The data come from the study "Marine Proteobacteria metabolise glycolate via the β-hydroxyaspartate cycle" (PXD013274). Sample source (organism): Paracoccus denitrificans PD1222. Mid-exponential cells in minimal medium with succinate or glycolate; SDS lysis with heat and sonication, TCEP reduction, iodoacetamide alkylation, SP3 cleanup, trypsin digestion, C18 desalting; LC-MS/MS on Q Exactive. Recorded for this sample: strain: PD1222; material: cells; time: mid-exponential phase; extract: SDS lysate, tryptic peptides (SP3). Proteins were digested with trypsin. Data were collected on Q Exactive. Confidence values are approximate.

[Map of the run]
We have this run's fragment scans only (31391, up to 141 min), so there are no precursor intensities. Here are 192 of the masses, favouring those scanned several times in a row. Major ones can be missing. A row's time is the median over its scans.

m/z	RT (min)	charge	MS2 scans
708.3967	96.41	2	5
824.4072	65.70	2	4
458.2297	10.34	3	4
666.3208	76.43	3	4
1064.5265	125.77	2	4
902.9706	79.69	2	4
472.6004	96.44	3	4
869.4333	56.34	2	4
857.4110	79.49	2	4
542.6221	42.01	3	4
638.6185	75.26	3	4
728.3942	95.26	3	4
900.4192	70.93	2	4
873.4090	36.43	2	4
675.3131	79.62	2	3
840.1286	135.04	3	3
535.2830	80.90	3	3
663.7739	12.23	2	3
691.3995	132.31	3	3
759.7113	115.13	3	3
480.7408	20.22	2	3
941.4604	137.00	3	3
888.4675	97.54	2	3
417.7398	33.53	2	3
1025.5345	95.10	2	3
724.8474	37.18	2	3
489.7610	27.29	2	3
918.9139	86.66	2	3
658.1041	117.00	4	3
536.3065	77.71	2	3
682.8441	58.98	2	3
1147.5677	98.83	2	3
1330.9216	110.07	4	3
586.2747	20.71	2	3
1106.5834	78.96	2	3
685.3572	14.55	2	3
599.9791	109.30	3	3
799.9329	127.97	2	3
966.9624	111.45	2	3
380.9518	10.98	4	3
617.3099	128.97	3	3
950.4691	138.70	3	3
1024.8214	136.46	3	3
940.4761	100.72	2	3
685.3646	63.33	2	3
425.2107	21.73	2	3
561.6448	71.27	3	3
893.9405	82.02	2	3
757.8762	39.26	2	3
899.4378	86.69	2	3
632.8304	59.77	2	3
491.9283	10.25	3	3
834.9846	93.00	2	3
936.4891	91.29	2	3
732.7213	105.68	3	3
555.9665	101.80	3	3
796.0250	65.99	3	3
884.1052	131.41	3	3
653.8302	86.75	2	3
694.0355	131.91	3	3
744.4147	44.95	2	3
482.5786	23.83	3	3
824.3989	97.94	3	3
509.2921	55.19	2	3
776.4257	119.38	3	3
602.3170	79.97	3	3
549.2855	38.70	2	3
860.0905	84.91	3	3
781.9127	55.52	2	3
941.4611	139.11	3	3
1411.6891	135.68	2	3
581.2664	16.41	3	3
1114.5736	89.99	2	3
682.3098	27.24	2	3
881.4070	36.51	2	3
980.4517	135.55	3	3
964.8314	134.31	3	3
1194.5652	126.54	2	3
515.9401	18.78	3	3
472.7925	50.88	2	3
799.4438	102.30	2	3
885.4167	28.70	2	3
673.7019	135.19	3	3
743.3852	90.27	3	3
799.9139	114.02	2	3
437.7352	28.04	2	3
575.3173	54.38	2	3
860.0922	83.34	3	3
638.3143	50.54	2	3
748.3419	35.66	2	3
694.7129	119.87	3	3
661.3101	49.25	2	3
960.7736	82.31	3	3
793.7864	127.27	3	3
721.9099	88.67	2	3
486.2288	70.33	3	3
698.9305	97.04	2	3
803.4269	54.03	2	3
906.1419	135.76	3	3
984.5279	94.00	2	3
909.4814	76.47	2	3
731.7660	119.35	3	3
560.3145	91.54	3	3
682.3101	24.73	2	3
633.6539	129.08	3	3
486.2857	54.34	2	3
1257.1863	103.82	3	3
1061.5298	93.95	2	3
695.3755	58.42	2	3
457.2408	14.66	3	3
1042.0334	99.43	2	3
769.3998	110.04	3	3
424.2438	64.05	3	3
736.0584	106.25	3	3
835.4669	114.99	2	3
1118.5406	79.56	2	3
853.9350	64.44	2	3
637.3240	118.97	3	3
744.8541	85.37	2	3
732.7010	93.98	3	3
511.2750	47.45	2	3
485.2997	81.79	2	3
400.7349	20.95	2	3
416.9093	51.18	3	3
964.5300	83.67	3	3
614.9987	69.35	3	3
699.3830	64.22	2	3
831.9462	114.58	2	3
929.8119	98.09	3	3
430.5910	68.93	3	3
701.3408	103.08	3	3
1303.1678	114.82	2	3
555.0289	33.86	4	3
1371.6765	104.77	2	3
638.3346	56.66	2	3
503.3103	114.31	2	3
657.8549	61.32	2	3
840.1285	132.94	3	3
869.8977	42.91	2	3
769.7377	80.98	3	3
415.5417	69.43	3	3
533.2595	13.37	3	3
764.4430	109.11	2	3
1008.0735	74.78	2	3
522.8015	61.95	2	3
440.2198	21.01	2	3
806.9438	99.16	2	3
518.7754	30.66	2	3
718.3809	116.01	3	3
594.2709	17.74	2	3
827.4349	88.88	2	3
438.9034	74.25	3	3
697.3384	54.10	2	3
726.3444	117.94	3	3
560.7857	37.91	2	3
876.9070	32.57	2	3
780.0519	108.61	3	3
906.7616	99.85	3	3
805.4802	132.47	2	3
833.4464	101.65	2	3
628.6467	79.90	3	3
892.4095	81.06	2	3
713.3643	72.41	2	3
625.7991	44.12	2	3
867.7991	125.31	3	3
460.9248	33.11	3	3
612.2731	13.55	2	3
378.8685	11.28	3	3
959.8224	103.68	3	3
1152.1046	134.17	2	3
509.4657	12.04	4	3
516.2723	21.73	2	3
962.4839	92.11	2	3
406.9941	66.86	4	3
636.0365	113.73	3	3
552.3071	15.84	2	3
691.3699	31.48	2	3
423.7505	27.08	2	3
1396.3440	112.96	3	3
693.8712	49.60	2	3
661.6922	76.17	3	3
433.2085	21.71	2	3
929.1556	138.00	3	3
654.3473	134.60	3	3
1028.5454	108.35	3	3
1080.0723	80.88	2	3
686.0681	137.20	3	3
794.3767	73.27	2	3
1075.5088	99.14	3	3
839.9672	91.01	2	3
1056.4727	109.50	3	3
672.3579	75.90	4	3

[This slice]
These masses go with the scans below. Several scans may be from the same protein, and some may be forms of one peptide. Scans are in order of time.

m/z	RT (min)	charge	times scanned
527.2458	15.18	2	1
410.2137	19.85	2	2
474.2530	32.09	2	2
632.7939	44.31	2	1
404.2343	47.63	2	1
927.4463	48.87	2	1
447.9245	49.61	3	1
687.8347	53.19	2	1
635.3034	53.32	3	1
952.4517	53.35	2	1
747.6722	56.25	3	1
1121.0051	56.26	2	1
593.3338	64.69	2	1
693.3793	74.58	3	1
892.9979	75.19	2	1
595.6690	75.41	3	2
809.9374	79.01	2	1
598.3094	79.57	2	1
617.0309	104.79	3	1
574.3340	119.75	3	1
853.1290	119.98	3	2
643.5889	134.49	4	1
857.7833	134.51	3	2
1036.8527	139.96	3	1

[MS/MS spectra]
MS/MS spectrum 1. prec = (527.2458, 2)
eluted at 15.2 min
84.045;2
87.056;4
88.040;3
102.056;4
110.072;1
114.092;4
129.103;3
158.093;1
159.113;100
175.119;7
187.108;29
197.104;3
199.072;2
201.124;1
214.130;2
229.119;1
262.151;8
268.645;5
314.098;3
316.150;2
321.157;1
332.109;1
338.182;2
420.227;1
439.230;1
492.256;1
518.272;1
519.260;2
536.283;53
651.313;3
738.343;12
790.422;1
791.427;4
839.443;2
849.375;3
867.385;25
Annotated peaks: 175.119 (y(1) +R); 338.182 (y(2) +Y); 439.230 (y(3) +T); 536.283 (y(4) +P); 268.645 (y(4)^2); 651.313 (y(5) +D); 738.343 (y(6) +S); 867.385 (y(7) +E); 187.108 (b(2) +SV); 316.150 (b(3) +E); 158.093 (y(1)-NH3); 321.157 (y(2)-NH3); 518.272 (y(4)-H2O); 519.260 (y(4)-NH3); 849.375 (y(7)-H2O); 159.113 (a(2)); 201.124 (internal VE-CO); 229.119 (internal VE); 314.098 (internal ESD-H2O); 332.109 (internal ESD); 84.045 (Imm-E-H2O); 88.040 (Imm-D); 102.056 (Imm-E)
Suggested sequence: SVESDPTYR - 99%
Protein: Pyruvate kinase (Pden_2276, A1B4C4)

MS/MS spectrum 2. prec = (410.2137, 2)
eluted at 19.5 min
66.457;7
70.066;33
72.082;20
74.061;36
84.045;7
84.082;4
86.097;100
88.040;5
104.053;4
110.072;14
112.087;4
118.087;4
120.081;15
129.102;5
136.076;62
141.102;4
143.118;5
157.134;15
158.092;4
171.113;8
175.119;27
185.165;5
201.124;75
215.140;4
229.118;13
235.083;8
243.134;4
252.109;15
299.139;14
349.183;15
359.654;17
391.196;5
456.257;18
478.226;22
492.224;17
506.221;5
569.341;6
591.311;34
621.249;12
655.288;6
Annotated peaks: 175.119 (y(1) +R); 349.183 (y(3) +SS); 478.226 (y(4) +E); 591.311 (y(5) +I); 229.118 (b(2) +DI); 158.092 (y(1)-NH3); 88.040 (a(1)); 201.124 (a(2)); 215.140 (internal IE-CO); 243.134 (internal IE); 84.045 (Imm-E-H2O); 86.097 (Imm-L/I); 112.087 (Imm-R-NH3)
Suggested sequence: DIIESSR - 65%
Protein: Pyruvate kinase (Pden_2276, A1B4C4), if the peptide is right

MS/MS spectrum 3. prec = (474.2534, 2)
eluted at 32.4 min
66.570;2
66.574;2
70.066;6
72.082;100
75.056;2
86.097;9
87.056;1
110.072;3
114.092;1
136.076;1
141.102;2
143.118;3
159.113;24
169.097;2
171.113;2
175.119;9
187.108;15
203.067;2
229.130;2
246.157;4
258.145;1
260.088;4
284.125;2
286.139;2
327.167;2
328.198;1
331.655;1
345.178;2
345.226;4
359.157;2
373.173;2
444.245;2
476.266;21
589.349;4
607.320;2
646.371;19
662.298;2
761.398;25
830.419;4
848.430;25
Annotated peaks: 175.119 (y(1) +R); 246.157 (y(2) +A); 345.226 (y(3) +V); 476.266 (y(4) +M); 589.349 (y(5) +I); 646.371 (y(6) +G); 761.398 (y(7) +D); 848.430 (y(8) +S); 187.108 (b(2) +VS); 359.157 (b(4) +DG); 229.130 (y(2)-NH3); 328.198 (y(3)-NH3); 830.419 (y(8)-H2O); 169.097 (b(2)-H2O); 284.125 (b(3)-H2O); 159.113 (a(2)); 143.118 (internal GI-CO); 171.113 (internal GI); 203.067 (internal SD); 260.088 (internal SDG); 286.139 (internal DGI); 373.173 (internal SDGI); 72.082 (Imm-V); 86.097 (Imm-L/I)
Suggested sequence: VSDGIMVAR - 99%
Protein: Pyruvate kinase (Pden_2276, A1B4C4)

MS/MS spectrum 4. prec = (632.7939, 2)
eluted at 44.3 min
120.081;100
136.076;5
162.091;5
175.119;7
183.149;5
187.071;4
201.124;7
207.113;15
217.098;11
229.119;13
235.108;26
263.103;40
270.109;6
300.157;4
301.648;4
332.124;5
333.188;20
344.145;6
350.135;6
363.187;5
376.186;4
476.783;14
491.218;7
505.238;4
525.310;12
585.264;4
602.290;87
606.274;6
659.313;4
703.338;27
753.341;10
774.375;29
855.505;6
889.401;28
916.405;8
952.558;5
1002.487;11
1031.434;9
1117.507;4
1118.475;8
Annotated peaks: 175.119 (y(1) +R); 333.188 (y(3) +AS); 505.238 (y(5) +GD); 602.290 (y(6) +P); 301.648 (y(6)^2); 703.338 (y(7) +T); 774.375 (y(8) +A); 889.401 (y(9) +D); 1002.487 (y(10) +L); 1117.507 (y(11) +D); 263.103 (b(2) +FD); 376.186 (b(3) +L); 491.218 (b(4) +D); 585.264 (y(6)-NH3); 235.108 (a(2)); 187.071 (internal DA); 201.124 (internal DL-CO); 229.119 (internal DL); 270.109 (internal PGD); 300.157 (internal LDA); 344.145 (internal DLD); 120.081 (Imm-F)
Suggested sequence: FDLDATPGDASR - 99%
Protein: Pyruvate kinase (Pden_2276, A1B4C4)
Probably co-isolated: FSDYFDQSEK, charge 2, m/z 633.27; its peaks: 350.135 (b(3)); 363.187 (y(3)); 606.274 (y(5)); 753.341 (y(6)); 916.405 (y(7)); 1031.434 (y(8))

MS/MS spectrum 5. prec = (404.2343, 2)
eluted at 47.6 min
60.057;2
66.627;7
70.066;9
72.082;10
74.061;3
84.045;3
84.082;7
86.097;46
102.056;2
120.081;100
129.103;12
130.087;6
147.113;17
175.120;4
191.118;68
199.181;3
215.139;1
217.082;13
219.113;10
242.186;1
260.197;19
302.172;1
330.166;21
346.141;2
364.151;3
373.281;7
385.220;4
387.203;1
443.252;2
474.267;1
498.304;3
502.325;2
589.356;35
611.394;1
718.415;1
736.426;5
Annotated peaks: 147.113 (y(1) +K); 260.197 (y(2) +L); 373.281 (y(3) +I); 502.325 (y(4) +E); 589.356 (y(5) +S); 736.426 (y(6) +F); 219.113 (b(2) +AF); 129.103 (y(1)-H2O); 130.087 (y(1)-NH3); 242.186 (y(2)-H2O); 718.415 (y(6)-H2O); 191.118 (a(2)); 217.082 (internal SE); 330.166 (internal SEI); 346.141 (internal FSE-H2O); 364.151 (internal FSE); 443.252 (internal SEIL); 84.045 (Imm-E-H2O); 84.082 (Imm-K-NH3); 86.097 (Imm-L/I); 102.056 (Imm-E); 120.081 (Imm-F)
Suggested sequence: AFSEILK - 98%
Protein: Pyruvate kinase (Pden_2276, A1B4C4)

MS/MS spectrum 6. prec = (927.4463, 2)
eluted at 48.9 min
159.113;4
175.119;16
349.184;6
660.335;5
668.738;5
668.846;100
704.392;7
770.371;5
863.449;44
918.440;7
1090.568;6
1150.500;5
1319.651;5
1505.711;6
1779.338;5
Annotated peaks: 175.119 (y(1) +R); 349.184 (y(3) +SS); 704.392 (y(6) +IIE); 668.846 (y(11)^2); 1150.500 (b(10)); 1505.711 (b(13) +IIE); 1319.651 (y(11)-NH3); 660.335 (y(11)-NH3^2); 159.113 (a(2)); 918.440 (p-H2O^2)
Suggested sequence: SVESDPTYRDIIESSR - 90%
Protein: Pyruvate kinase (Pden_2276, A1B4C4)

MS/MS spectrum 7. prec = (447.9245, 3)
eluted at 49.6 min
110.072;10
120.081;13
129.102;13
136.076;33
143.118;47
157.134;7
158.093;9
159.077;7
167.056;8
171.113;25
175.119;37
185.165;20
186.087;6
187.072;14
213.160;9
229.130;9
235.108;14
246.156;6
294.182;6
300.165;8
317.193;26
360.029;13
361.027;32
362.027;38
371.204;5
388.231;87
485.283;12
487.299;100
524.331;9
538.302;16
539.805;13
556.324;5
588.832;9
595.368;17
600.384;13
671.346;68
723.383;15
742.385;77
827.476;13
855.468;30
Annotated peaks: 175.119 (y(1) +R); 246.156 (y(2) +A); 317.193 (y(3) +A); 388.231 (y(4) +A); 487.299 (y(5) +V); 600.384 (y(6) +I); 485.283 (b(4)); 556.324 (b(5) +A); 671.346 (b(6) +D); 742.385 (b(7) +A); 855.468 (b(8) +I); 158.093 (y(1)-NH3); 229.130 (y(2)-NH3); 300.165 (y(3)-NH3); 371.204 (y(4)-NH3); 539.805 (b(11)-H2O^2); 827.476 (a(8)); 143.118 (internal VA-CO); 159.077 (internal AD-CO); 171.113 (internal VA); 185.165 (internal IV-CO); 187.072 (internal AD); 213.160 (internal IV)
Suggested sequence: RQTVADAIVAAAR - 99%
Protein: Pyruvate kinase (Pden_2276, A1B4C4)

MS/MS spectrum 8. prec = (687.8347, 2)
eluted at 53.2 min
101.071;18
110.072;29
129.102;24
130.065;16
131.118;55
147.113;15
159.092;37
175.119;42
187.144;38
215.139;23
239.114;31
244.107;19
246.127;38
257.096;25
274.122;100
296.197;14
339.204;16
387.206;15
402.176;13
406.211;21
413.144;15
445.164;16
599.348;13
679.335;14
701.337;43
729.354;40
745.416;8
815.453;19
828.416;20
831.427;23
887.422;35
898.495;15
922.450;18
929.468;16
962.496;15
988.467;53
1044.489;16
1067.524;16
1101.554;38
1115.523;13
Annotated peaks: 147.113 (y(1) +K); 406.211 (y(3) +C(+57.02)V); 701.337 (y(6) +GTH); 887.422 (y(7) +W); 988.467 (y(8) +T); 1101.554 (y(9) +L); 274.122 (b(2) +LC(+57.02)); 387.206 (b(3) +L); 129.102 (y(1)-H2O); 246.127 (a(2)); 187.144 (internal LT-CO); 215.139 (internal LT); 239.114 (internal TH); 244.107 (internal WG); 110.072 (Imm-H); 159.092 (Imm-W)
Suggested sequence: LC(+57.02)LTWGTHC(+57.02)VK - 99%
Protein: Pyruvate kinase (Pden_2276, A1B4C4)

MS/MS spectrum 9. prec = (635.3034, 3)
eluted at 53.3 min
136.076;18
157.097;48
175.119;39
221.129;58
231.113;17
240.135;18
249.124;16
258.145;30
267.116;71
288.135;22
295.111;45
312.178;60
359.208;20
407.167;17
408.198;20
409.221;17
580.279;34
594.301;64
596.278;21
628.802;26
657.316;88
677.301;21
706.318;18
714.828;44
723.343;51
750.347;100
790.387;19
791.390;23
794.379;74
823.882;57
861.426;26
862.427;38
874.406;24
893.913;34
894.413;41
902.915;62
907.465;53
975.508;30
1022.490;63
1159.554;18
Annotated peaks: 175.119 (y(1) +R); 409.221 (y(3) +SF); 594.301 (y(5) +GQ); 723.343 (y(6) +E); 794.379 (y(7) +A); 907.465 (y(8) +L); 1022.490 (y(9) +D); 1159.554 (y(10) +H); 580.279 (y(10)^2); 628.802 (y(11)^2 +P); 657.316 (y(12)^2 +G); 714.828 (y(13)^2 +D); 750.347 (y(14)^2 +A); 823.882 (y(15)^2 +F); 874.406 (y(16)^2 +T); 902.915 (y(17)^2 +G); 157.097 (b(2) +VG); 258.145 (b(3) +T); 706.318 (y(6)-NH3); 893.913 (y(17)-H2O^2); 240.135 (b(3)-H2O); 221.129 (internal TF-CO); 231.113 (internal TF-H2O); 249.124 (internal TF); 407.167 (internal DGPH); 894.413 (y(17)-H2O^2 M+1)
Suggested sequence: VGTFADGPHDLAEGQSFR - 99%
Protein: Pyruvate kinase (Pden_2276, A1B4C4)

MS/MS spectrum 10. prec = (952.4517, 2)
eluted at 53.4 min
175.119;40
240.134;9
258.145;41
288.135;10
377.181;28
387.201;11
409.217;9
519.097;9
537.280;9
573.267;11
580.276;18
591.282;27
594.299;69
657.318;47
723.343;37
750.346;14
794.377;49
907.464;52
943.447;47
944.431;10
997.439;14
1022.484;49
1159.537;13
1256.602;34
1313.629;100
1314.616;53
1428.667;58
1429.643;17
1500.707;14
The same neutral mass as scan 9, at another charge and at about the same time. Shared peaks include scan 9's y(6), y(7), y(8), y(9), y(10), y(10)^2, y(12)^2 and y(14)^2.
Annotated peaks: 175.119 (y(1) +R); 409.217 (y(3) +SF); 537.280 (y(4) +Q); 594.299 (y(5) +G); 723.343 (y(6) +E); 794.377 (y(7) +A); 907.464 (y(8) +L); 1022.484 (y(9) +D); 1159.537 (y(10) +H); 580.276 (y(10)^2); 1256.602 (y(11) +P); 1313.629 (y(12) +G); 657.318 (y(12)^2); 1428.667 (y(13) +D); 750.346 (y(14)^2 +A); 258.145 (b(3) +VGT); 591.282 (b(6) +FAD); 997.439 (b(10)); 240.134 (b(3)-H2O); 387.201 (b(4)-H2O); 573.267 (b(6)-H2O); 943.447 (p-H2O^2); 377.181 (internal GTFA)
Suggested sequence: VGTFADGPHDLAEGQSFR - 99%
Protein: Pyruvate kinase (Pden_2276, A1B4C4)

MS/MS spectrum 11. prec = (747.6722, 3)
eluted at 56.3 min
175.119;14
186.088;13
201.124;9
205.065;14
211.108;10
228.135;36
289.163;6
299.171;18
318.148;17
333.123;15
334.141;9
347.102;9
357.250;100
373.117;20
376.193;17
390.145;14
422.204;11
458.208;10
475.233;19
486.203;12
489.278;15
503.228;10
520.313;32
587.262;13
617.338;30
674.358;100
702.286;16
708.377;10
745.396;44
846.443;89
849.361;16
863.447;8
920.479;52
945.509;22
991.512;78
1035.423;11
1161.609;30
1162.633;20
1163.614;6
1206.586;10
Annotated peaks: 175.119 (y(1) +R); 289.163 (y(2) +N); 376.193 (y(3) +S); 489.278 (y(4) +I); 617.338 (y(6) +GA); 674.358 (y(7) +G); 745.396 (y(8) +A); 846.443 (y(9) +T); 945.509 (y(10) +V); 1206.586 (y(12) +C(+57.02)T); 228.135 (b(2) +VQ); 299.171 (b(3) +A); 587.262 (b(6) +C(+57.02)GA); 702.286 (b(7) +D); 849.361 (b(8) +F); 1035.423 (b(10) +AD); 211.108 (b(2)-NH3); 186.088 (internal AGG); 201.124 (internal TV); 334.141 (internal ADF); 347.102 (internal ADC(+57.02))
Suggested sequence: VQAC(+57.02)GADFADC(+57.02)TVTAGGAISNR - 99%
Protein: Pyruvate kinase (Pden_2276, A1B4C4)

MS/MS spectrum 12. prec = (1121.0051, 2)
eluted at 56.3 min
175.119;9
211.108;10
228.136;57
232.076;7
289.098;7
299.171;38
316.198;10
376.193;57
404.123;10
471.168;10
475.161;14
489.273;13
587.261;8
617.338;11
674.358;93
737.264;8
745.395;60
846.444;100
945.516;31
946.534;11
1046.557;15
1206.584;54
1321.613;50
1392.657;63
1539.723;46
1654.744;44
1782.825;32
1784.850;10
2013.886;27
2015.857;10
The same neutral mass as scan 11, at another charge and at about the same time. Recurring here: scan 11's y(3), y(4), y(6), y(7), y(8), y(9), y(10) and y(12).
Annotated peaks: 175.119 (y(1) +R); 376.193 (y(3) +SN); 489.273 (y(4) +I); 617.338 (y(6) +GA); 674.358 (y(7) +G); 745.395 (y(8) +A); 846.444 (y(9) +T); 945.516 (y(10) +V); 1046.557 (y(11) +T); 1206.584 (y(12) +C(+57.02)); 1321.613 (y(13) +D); 1392.657 (y(14) +A); 1539.723 (y(15) +F); 1654.744 (y(16) +D); 1782.825 (y(18) +GA); 2013.886 (y(20) +AC(+57.02)); 228.136 (b(2) +VQ); 299.171 (b(3) +A); 587.261 (b(6) +C(+57.02)GA); 211.108 (b(2)-NH3); 232.076 (internal AC(+57.02)); 289.098 (internal AC(+57.02)G); 404.123 (internal C(+57.02)GAD)
Suggested sequence: VQAC(+57.02)GADFADC(+57.02)TVTAGGAISNR - 99%
Protein: Pyruvate kinase (Pden_2276, A1B4C4)

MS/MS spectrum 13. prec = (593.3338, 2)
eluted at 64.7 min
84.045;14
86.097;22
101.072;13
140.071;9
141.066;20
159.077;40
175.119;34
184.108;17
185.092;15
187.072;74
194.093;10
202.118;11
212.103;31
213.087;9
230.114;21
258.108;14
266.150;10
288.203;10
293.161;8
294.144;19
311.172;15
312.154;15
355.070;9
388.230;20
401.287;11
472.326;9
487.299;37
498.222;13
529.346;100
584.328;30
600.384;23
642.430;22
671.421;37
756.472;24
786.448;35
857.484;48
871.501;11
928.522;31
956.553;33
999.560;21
Against scan 7, this peptide measures about 156.10 Da lighter. Recurring here: scan 7's y(1), y(4), y(5) and y(6).
Annotated peaks: 175.119 (y(1) +R); 388.230 (y(4) +AAA); 487.299 (y(5) +V); 600.384 (y(6) +I); 671.421 (y(7) +A); 786.448 (y(8) +D); 857.484 (y(9) +A); 956.553 (y(10) +V); 230.114 (b(2) +QT); 212.103 (b(2)-H2O); 213.087 (b(2)-NH3); 311.172 (b(3)-H2O); 312.154 (b(3)-NH3); 498.222 (b(5)-NH3); 101.072 (a(1)); 202.118 (a(2)); 584.328 (p-H2O^2); 84.045 (Imm-Q-NH3); 86.097 (Imm-L/I)
Suggested sequence: QTVADAIVAAAR - 99%
Protein: Pyruvate kinase (Pden_2276, A1B4C4)
Probably co-isolated: GEAGDNIGALLR, charge 2, m/z 593.31; its peaks: 187.072 (b(2)); 258.108 (b(3)); 288.203 (y(2)); 401.287 (y(3)); 472.326 (y(4)); 529.346 (y(5)); 642.430 (y(6)); 756.472 (y(7)); 871.501 (y(8)); 928.522 (y(9)); 999.560 (y(10))

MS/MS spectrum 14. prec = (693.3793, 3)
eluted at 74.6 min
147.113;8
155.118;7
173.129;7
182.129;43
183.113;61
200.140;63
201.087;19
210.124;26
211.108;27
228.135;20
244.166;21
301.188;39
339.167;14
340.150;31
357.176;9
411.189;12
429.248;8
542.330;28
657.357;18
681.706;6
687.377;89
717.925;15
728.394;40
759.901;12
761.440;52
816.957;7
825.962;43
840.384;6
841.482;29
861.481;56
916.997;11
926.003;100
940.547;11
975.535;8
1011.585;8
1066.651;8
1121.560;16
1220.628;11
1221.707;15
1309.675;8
Annotated peaks: 147.113 (y(1) +K); 244.166 (y(2) +P); 301.188 (y(3) +G); 429.248 (y(4) +Q); 542.330 (y(5) +L); 657.357 (y(6) +D); 728.394 (y(7) +A); 841.482 (y(8) +L); 940.547 (y(9) +V); 1011.585 (y(10) +A); 717.925 (y(14)^2); 761.440 (y(15)^2 +S); 825.962 (y(16)^2 +E); 861.481 (y(17)^2 +A); 926.003 (y(18)^2 +E); 975.535 (y(19)^2 +V); 228.135 (b(2) +QV); 357.176 (b(3) +E); 816.957 (y(16)-H2O^2); 916.997 (y(18)-H2O^2); 210.124 (b(2)-H2O); 211.108 (b(2)-NH3); 339.167 (b(3)-H2O); 340.150 (b(3)-NH3); 411.189 (b(4)-NH3); 840.384 (b(8)-NH3); 1121.560 (b(11)-NH3); 1220.628 (b(12)-NH3); 759.901 (b(15)-H2O^2); 200.140 (a(2)); 687.377 (p-H2O^3); 201.087 (internal EA)
Suggested sequence: QVEAESGRPIAVLADLQGPK - 99%
Protein: Pyruvate kinase (Pden_2276, A1B4C4)

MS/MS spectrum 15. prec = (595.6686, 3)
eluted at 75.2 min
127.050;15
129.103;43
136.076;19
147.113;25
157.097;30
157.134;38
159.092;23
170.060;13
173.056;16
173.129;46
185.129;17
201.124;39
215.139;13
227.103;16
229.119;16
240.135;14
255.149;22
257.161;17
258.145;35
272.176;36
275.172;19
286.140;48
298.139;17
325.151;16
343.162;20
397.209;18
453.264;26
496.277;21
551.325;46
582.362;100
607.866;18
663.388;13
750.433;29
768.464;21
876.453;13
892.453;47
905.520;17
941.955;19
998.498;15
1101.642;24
Annotated peaks: 147.113 (y(1) +K); 275.172 (y(2) +Q); 582.362 (y(5) +PPI); 768.464 (y(7) +SV); 905.520 (y(8) +H); 453.264 (y(8)^2); 1101.642 (y(10) +PV); 551.325 (y(10)^2); 607.866 (y(11)^2 +L); 750.433 (y(14)^2 +GVE); 173.056 (b(2) +GD); 286.140 (b(3) +L); 343.162 (b(4) +G); 129.103 (y(1)-H2O); 257.161 (y(2)-H2O); 663.388 (y(12)-H2O^2); 325.151 (b(4)-H2O); 258.145 (a(3)); 157.097 (internal GV); 201.124 (internal DL-CO); 229.119 (internal DL)
Suggested sequence: GDLGVELPVHSVPPIQK - 99%
Protein: Pyruvate kinase (Pden_2276, A1B4C4)

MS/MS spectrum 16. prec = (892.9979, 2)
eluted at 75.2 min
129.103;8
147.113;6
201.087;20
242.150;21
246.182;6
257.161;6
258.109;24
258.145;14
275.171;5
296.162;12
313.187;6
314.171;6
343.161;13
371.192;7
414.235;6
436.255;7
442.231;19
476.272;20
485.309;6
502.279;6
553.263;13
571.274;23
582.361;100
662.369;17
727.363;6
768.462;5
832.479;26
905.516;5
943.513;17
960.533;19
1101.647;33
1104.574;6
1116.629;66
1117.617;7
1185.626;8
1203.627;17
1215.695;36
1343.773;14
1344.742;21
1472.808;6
The same neutral mass as scan 15, at another charge and at about the same time. Shared peaks include scan 15's b(4), y(1), y(2), y(5), y(7), y(8) and y(10).
Annotated peaks: 147.113 (y(1) +K); 275.171 (y(2) +Q); 485.309 (y(4) +PI); 582.361 (y(5) +P); 768.462 (y(7) +SV); 905.516 (y(8) +H); 1101.647 (y(10) +PV); 1343.773 (y(12) +EL); 343.161 (b(4)); 442.231 (b(5) +V); 571.274 (b(6) +E); 1104.574 (b(11)); 1203.627 (b(12) +V); 129.103 (y(1)-H2O); 257.161 (y(2)-H2O); 553.263 (b(6)-H2O); 1185.626 (b(12)-H2O); 258.145 (a(3)); 414.235 (a(5)); 242.150 (internal IQ); 436.255 (internal PPIQ)
Suggested sequence: GDLGVELPVHSVPPIQK - 99%
Protein: Pyruvate kinase (Pden_2276, A1B4C4)
Probably co-isolated: EALQEVGVQGLSVTEVK, charge 2, m/z 893.48; its peaks: 201.087 (b(2)); 246.182 (y(2)); 314.171 (b(3)); 476.272 (y(4)); 662.369 (y(6)); 727.363 (b(7)); 832.479 (y(8)); 960.533 (y(9)); 1116.629 (y(11)); 1215.695 (y(12)); 1344.742 (y(13))

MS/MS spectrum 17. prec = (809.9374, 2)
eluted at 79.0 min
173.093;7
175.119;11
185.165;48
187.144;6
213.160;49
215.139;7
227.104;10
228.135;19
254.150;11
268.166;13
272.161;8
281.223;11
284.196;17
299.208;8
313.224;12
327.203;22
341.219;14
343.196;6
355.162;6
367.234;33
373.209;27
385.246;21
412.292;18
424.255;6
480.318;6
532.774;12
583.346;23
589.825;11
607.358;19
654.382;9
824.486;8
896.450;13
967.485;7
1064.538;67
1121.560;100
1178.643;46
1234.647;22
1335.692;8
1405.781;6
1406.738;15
Annotated peaks: 175.119 (y(1) +R); 607.358 (y(5)); 896.450 (y(8) +SSD); 967.485 (y(9) +A); 1064.538 (y(10) +P); 532.774 (y(10)^2); 1121.560 (y(11) +G); 1234.647 (y(12) +L); 1335.692 (y(13) +T); 1406.738 (y(14) +A); 213.160 (b(2) +IV); 284.196 (b(3) +A); 385.246 (b(4) +T); 367.234 (b(4)-H2O); 480.318 (b(5)-H2O); 185.165 (a(2)); 173.093 (internal AT); 187.144 (internal TL-CO); 215.139 (internal TL); 254.150 (internal VAT-H2O); 268.166 (internal LGP); 272.161 (internal VAT); 343.196 (internal ATLG)
Suggested sequence: IVATLGPASSDFATIR - 90%
Protein: Pyruvate kinase (Pden_2276, A1B4C4)
Probably co-isolated: VLGGLPEQGLAPLPEK, charge 2, m/z 809.47; its peaks: 327.203 (b(4)); 373.209 (y(3)); 583.346 (y(5)); 654.382 (y(6)); 824.486 (y(8)); 1178.643 (y(11)); 1405.781 (y(14))

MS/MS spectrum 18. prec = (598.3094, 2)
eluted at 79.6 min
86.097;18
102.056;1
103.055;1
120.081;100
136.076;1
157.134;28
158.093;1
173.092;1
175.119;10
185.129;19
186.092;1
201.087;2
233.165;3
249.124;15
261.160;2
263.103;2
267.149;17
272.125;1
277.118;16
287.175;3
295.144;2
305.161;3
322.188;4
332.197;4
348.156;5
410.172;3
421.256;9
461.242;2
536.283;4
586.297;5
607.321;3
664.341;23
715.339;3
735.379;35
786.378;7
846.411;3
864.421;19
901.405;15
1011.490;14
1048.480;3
Annotated peaks: 175.119 (y(1) +R); 322.188 (y(2) +F); 421.256 (y(3) +V); 536.283 (y(4) +D); 607.321 (y(5) +A); 664.341 (y(6) +G); 735.379 (y(7) +A); 864.421 (y(8) +E); 1011.490 (y(9) +F); 185.129 (b(2) +AL); 332.197 (b(3) +F); 461.242 (b(4) +E); 158.093 (y(1)-NH3); 305.161 (y(2)-NH3); 846.411 (y(8)-H2O); 157.134 (a(2)); 173.092 (internal EA-CO); 201.087 (internal EA); 233.165 (internal LF-CO); 249.124 (internal FE-CO); 261.160 (internal LF); 277.118 (internal FE); 348.156 (internal FEA); 86.097 (Imm-L/I); 102.056 (Imm-E); 120.081 (Imm-F)
Suggested sequence: ALFEAGADVFR - 99%
Protein: Pyruvate kinase (Pden_2276, A1B4C4)

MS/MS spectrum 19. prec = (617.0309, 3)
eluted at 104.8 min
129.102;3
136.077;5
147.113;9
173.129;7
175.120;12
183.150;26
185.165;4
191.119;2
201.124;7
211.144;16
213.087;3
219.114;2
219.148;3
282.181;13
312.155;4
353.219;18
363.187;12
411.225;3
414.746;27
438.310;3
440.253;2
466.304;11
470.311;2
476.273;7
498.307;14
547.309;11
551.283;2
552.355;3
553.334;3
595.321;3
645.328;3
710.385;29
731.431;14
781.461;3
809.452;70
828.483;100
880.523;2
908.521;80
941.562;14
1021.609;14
Annotated peaks: 147.113 (y(1) +K); 363.187 (y(3) +SE); 476.273 (y(4) +L); 547.309 (y(5) +A); 731.431 (y(7) +LA); 828.483 (y(8) +P); 414.746 (y(8)^2); 941.562 (y(9) +L); 498.307 (b(5)); 710.385 (b(7) +PD); 809.452 (b(8) +V); 908.521 (b(9) +V); 1021.609 (b(10) +L); 129.102 (y(1)-H2O); 191.119 (b(4)-H2O^2); 470.311 (a(5)); 781.461 (a(8)); 880.523 (a(9)); 173.129 (internal LS-CO); 183.150 (internal LP-CO); 201.124 (internal LS); 211.144 (internal LP); 213.087 (internal PD); 282.181 (internal PLA); 312.155 (internal VPD); 353.219 (internal PLAA); 411.225 (internal VPDV); 466.304 (internal PLAAL); 553.334 (internal PLAALS)
Suggested sequence: KGVNVPDVVLPLAALSEK - 99%
Protein: Pyruvate kinase (Pden_2276, A1B4C4)

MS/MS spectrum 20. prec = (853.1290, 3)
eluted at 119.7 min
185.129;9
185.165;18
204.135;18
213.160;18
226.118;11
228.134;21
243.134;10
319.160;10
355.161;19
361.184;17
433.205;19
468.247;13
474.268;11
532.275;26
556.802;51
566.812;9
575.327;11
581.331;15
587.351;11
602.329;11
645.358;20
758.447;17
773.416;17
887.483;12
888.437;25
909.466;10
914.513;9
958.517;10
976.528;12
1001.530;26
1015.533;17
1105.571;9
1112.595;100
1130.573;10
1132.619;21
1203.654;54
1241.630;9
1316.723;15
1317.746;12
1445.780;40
Annotated peaks: 204.135 (y(2) +GK); 319.160 (y(3) +D); 433.205 (y(4) +N); 532.275 (y(5) +V); 645.358 (y(6) +L); 758.447 (y(7) +L); 887.483 (y(8) +E); 958.517 (y(9) +A); 1015.533 (y(10) +G); 1112.595 (y(11) +P); 556.802 (y(11)^2); 1241.630 (y(12) +E); 228.134 (b(2) +VQ); 575.327 (b(5) +LPH); 914.513 (b(8) +PEI); 1132.619 (b(10) +FA); 566.812 (b(10)^2); 1203.654 (b(11) +A); 602.329 (b(11)^2); 1316.723 (b(12) +L); 1445.780 (b(13) +E); 185.129 (internal AL); 226.118 (internal PGA); 243.134 (internal EI); 355.161 (internal EPGA); 468.247 (internal PGAEL); 581.331 (internal PGAELL)
Suggested sequence: VQLPHPEIFAALEPGAELLVNDGK - 99%
Protein: Pyruvate kinase (Pden_2276, A1B4C4)
Probably co-isolated: LVFMDSETFEQTELDADLLGER, charge 3, m/z 853.40; its peaks: 213.160 (b(2)); 361.184 (y(3)); 474.268 (y(4)); 587.351 (y(5)); 773.416 (y(7)); 888.437 (y(8)); 1001.530 (y(9)); 1130.573 (y(10))

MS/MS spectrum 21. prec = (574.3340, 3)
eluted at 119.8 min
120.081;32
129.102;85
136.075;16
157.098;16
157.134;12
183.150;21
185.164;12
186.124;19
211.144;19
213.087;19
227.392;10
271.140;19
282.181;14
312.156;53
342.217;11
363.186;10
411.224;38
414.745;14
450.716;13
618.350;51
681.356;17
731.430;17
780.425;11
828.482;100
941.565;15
Against scan 19, this peptide measures about 128.09 Da lighter. Recurring here: scan 19's y(3), y(7), y(8), y(8)^2 and y(9). Shifted by that mass: that scan's b(8) to 681.356 (b(7) here), b(9) to 780.425 (b(8) here).
Annotated peaks: 363.186 (y(3) +SEK); 618.350 (y(6) +AAL); 731.430 (y(7) +L); 828.482 (y(8) +P); 414.745 (y(8)^2); 941.565 (y(9) +L); 157.098 (b(2) +GV); 271.140 (b(3) +N); 681.356 (b(7)); 780.425 (b(8) +V); 129.102 (a(2)); 183.150 (internal LP-CO); 211.144 (internal LP); 213.087 (internal PD); 282.181 (internal PLA); 312.156 (internal VPD); 411.224 (internal VPDV)
Suggested sequence: GVNVPDVVLPLAALSEK - 99%
Protein: Pyruvate kinase (Pden_2276, A1B4C4)

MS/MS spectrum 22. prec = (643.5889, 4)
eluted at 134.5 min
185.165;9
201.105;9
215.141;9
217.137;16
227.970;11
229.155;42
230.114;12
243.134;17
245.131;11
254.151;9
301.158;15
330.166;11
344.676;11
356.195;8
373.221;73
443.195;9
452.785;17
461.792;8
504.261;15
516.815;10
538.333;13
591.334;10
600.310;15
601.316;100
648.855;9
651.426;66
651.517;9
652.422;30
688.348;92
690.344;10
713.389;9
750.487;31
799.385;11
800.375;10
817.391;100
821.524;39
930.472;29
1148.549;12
Annotated peaks: 373.221 (y(3) +PTR); 504.261 (y(4) +M); 601.316 (y(5) +P); 301.158 (y(5)^2); 688.348 (y(6) +S); 344.676 (y(6)^2); 817.391 (y(7) +E); 930.472 (y(8) +I); 1148.549 (y(10) +SM); 538.333 (b(6)); 651.426 (b(7) +I); 750.487 (b(8) +V); 821.524 (b(9) +A); 461.792 (b(10)^2 +T); 591.334 (b(12)^2 +QM); 356.195 (y(3)-NH3); 799.385 (y(7)-H2O); 800.375 (y(7)-NH3); 452.785 (b(10)-H2O^2); 516.815 (b(11)-H2O^2); 215.141 (internal LE-CO); 217.137 (internal ML-CO); 230.114 (internal TQ); 243.134 (internal LE); 245.131 (internal ML); 330.166 (internal LES)
Suggested sequence: AAAKPVIVATQMLESMIESPMPTR - 99%
Protein: Pyruvate kinase (Pden_2276, A1B4C4)

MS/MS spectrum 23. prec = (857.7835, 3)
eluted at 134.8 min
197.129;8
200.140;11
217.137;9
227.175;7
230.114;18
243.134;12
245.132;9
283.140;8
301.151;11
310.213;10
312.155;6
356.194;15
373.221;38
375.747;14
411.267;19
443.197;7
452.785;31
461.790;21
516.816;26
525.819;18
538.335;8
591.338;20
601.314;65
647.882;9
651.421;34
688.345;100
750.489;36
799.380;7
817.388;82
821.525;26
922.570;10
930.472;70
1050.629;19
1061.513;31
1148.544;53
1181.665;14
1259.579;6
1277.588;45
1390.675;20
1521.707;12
The same neutral mass as scan 22, in a different charge state and at about the same time. Recurring here: that scan's b(10)^2, b(12)^2, y(3), y(5), y(6), y(7), y(8) and y(10).
Annotated peaks: 373.221 (y(3) +PTR); 601.314 (y(5) +PM); 688.345 (y(6) +S); 817.388 (y(7) +E); 930.472 (y(8) +I); 1061.513 (y(9) +M); 1148.544 (y(10) +S); 1277.588 (y(11) +E); 1390.675 (y(12) +L); 1521.707 (y(13) +M); 538.335 (b(6)); 651.421 (b(7) +I); 750.489 (b(8) +V); 375.747 (b(8)^2); 821.525 (b(9) +A); 411.267 (b(9)^2); 922.570 (b(10) +T); 461.790 (b(10)^2); 1050.629 (b(11) +Q); 525.819 (b(11)^2); 1181.665 (b(12) +M); 591.338 (b(12)^2); 647.882 (b(13)^2 +L); 356.194 (y(3)-NH3); 799.380 (y(7)-H2O); 1259.579 (y(11)-H2O); 452.785 (b(10)-H2O^2); 516.816 (b(11)-H2O^2); 197.129 (internal PV); 200.140 (internal AK); 217.137 (internal ML-CO); 230.114 (internal TQ); 243.134 (internal LE); 245.132 (internal ML); 283.140 (internal ATQ-H2O); 301.151 (internal ATQ); 310.213 (internal PVI)
Suggested sequence: AAAKPVIVATQMLESMIESPMPTR - 99%
Protein: Pyruvate kinase (Pden_2276, A1B4C4)

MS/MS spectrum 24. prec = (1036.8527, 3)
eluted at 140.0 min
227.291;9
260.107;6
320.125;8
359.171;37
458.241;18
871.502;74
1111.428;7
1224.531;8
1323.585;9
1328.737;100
Annotated peaks: 871.502 (y(8)); 1328.737 (y(12)); 320.125 (b(3) +DFG); 1111.428 (b(10)); 1224.531 (b(11) +I); 1323.585 (b(12) +V); 260.107 (internal MAG); 359.171 (internal PFN); 458.241 (internal VPFN)
Suggested sequence: DFGFADESNQIVVMAGVPFNVPGTTNILR - 60%
Protein: Pyruvate kinase (Pden_2276, A1B4C4), if the peptide is right

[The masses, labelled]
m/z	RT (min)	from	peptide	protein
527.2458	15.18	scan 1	SVESDPTYR	Pyruvate kinase (A1B4C4)
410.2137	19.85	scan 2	DIIESSR (uncertain)	Pyruvate kinase (A1B4C4), if the peptide is right
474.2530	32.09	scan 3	VSDGIMVAR	Pyruvate kinase (A1B4C4)
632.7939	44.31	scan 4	FDLDATPGDASR	Pyruvate kinase (A1B4C4)
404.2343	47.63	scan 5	AFSEILK	Pyruvate kinase (A1B4C4)
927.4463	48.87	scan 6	SVESDPTYRDIIESSR	Pyruvate kinase (A1B4C4)
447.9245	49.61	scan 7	RQTVADAIVAAAR	Pyruvate kinase (A1B4C4)
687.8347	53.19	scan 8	LC(+57.02)LTWGTHC(+57.02)VK	Pyruvate kinase (A1B4C4)
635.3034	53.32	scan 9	VGTFADGPHDLAEGQSFR	Pyruvate kinase (A1B4C4)
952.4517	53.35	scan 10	VGTFADGPHDLAEGQSFR	Pyruvate kinase (A1B4C4)
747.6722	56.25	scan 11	VQAC(+57.02)GADFADC(+57.02)TVTAGGAISNR	Pyruvate kinase (A1B4C4)
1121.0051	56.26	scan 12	VQAC(+57.02)GADFADC(+57.02)TVTAGGAISNR	Pyruvate kinase (A1B4C4)
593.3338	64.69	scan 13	QTVADAIVAAAR	Pyruvate kinase (A1B4C4)
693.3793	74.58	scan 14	QVEAESGRPIAVLADLQGPK	Pyruvate kinase (A1B4C4)
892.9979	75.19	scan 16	GDLGVELPVHSVPPIQK	Pyruvate kinase (A1B4C4)
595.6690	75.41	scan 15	GDLGVELPVHSVPPIQK	Pyruvate kinase (A1B4C4)
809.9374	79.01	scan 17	IVATLGPASSDFATIR	Pyruvate kinase (A1B4C4)
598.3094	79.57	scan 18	ALFEAGADVFR	Pyruvate kinase (A1B4C4)
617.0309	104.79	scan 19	KGVNVPDVVLPLAALSEK	Pyruvate kinase (A1B4C4)
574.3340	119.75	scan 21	GVNVPDVVLPLAALSEK	Pyruvate kinase (A1B4C4)
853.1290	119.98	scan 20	VQLPHPEIFAALEPGAELLVNDGK	Pyruvate kinase (A1B4C4)
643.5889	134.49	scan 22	AAAKPVIVATQMLESMIESPMPTR	Pyruvate kinase (A1B4C4)
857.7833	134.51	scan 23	AAAKPVIVATQMLESMIESPMPTR	Pyruvate kinase (A1B4C4)
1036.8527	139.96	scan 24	DFGFADESNQIVVMAGVPFNVPGTTNILR (uncertain)	Pyruvate kinase (A1B4C4), if the peptide is right

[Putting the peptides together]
- Scans 1, 3, 4, 5, 6, 7, 8, 9, 10, 11, 12, 13, 14, 15, 16, 17, 18, 19, 20, 21, 22 and 23: 18 peptides of Pyruvate kinase (Pden_2276, A1B4C4). These scans cover residues 9-35, 55-74, 77-130, 135-174, 226-258, 266-289, 331-346, 350-362 and 408-418 of its 481 residues. Scans 2 and 24 may belong here too.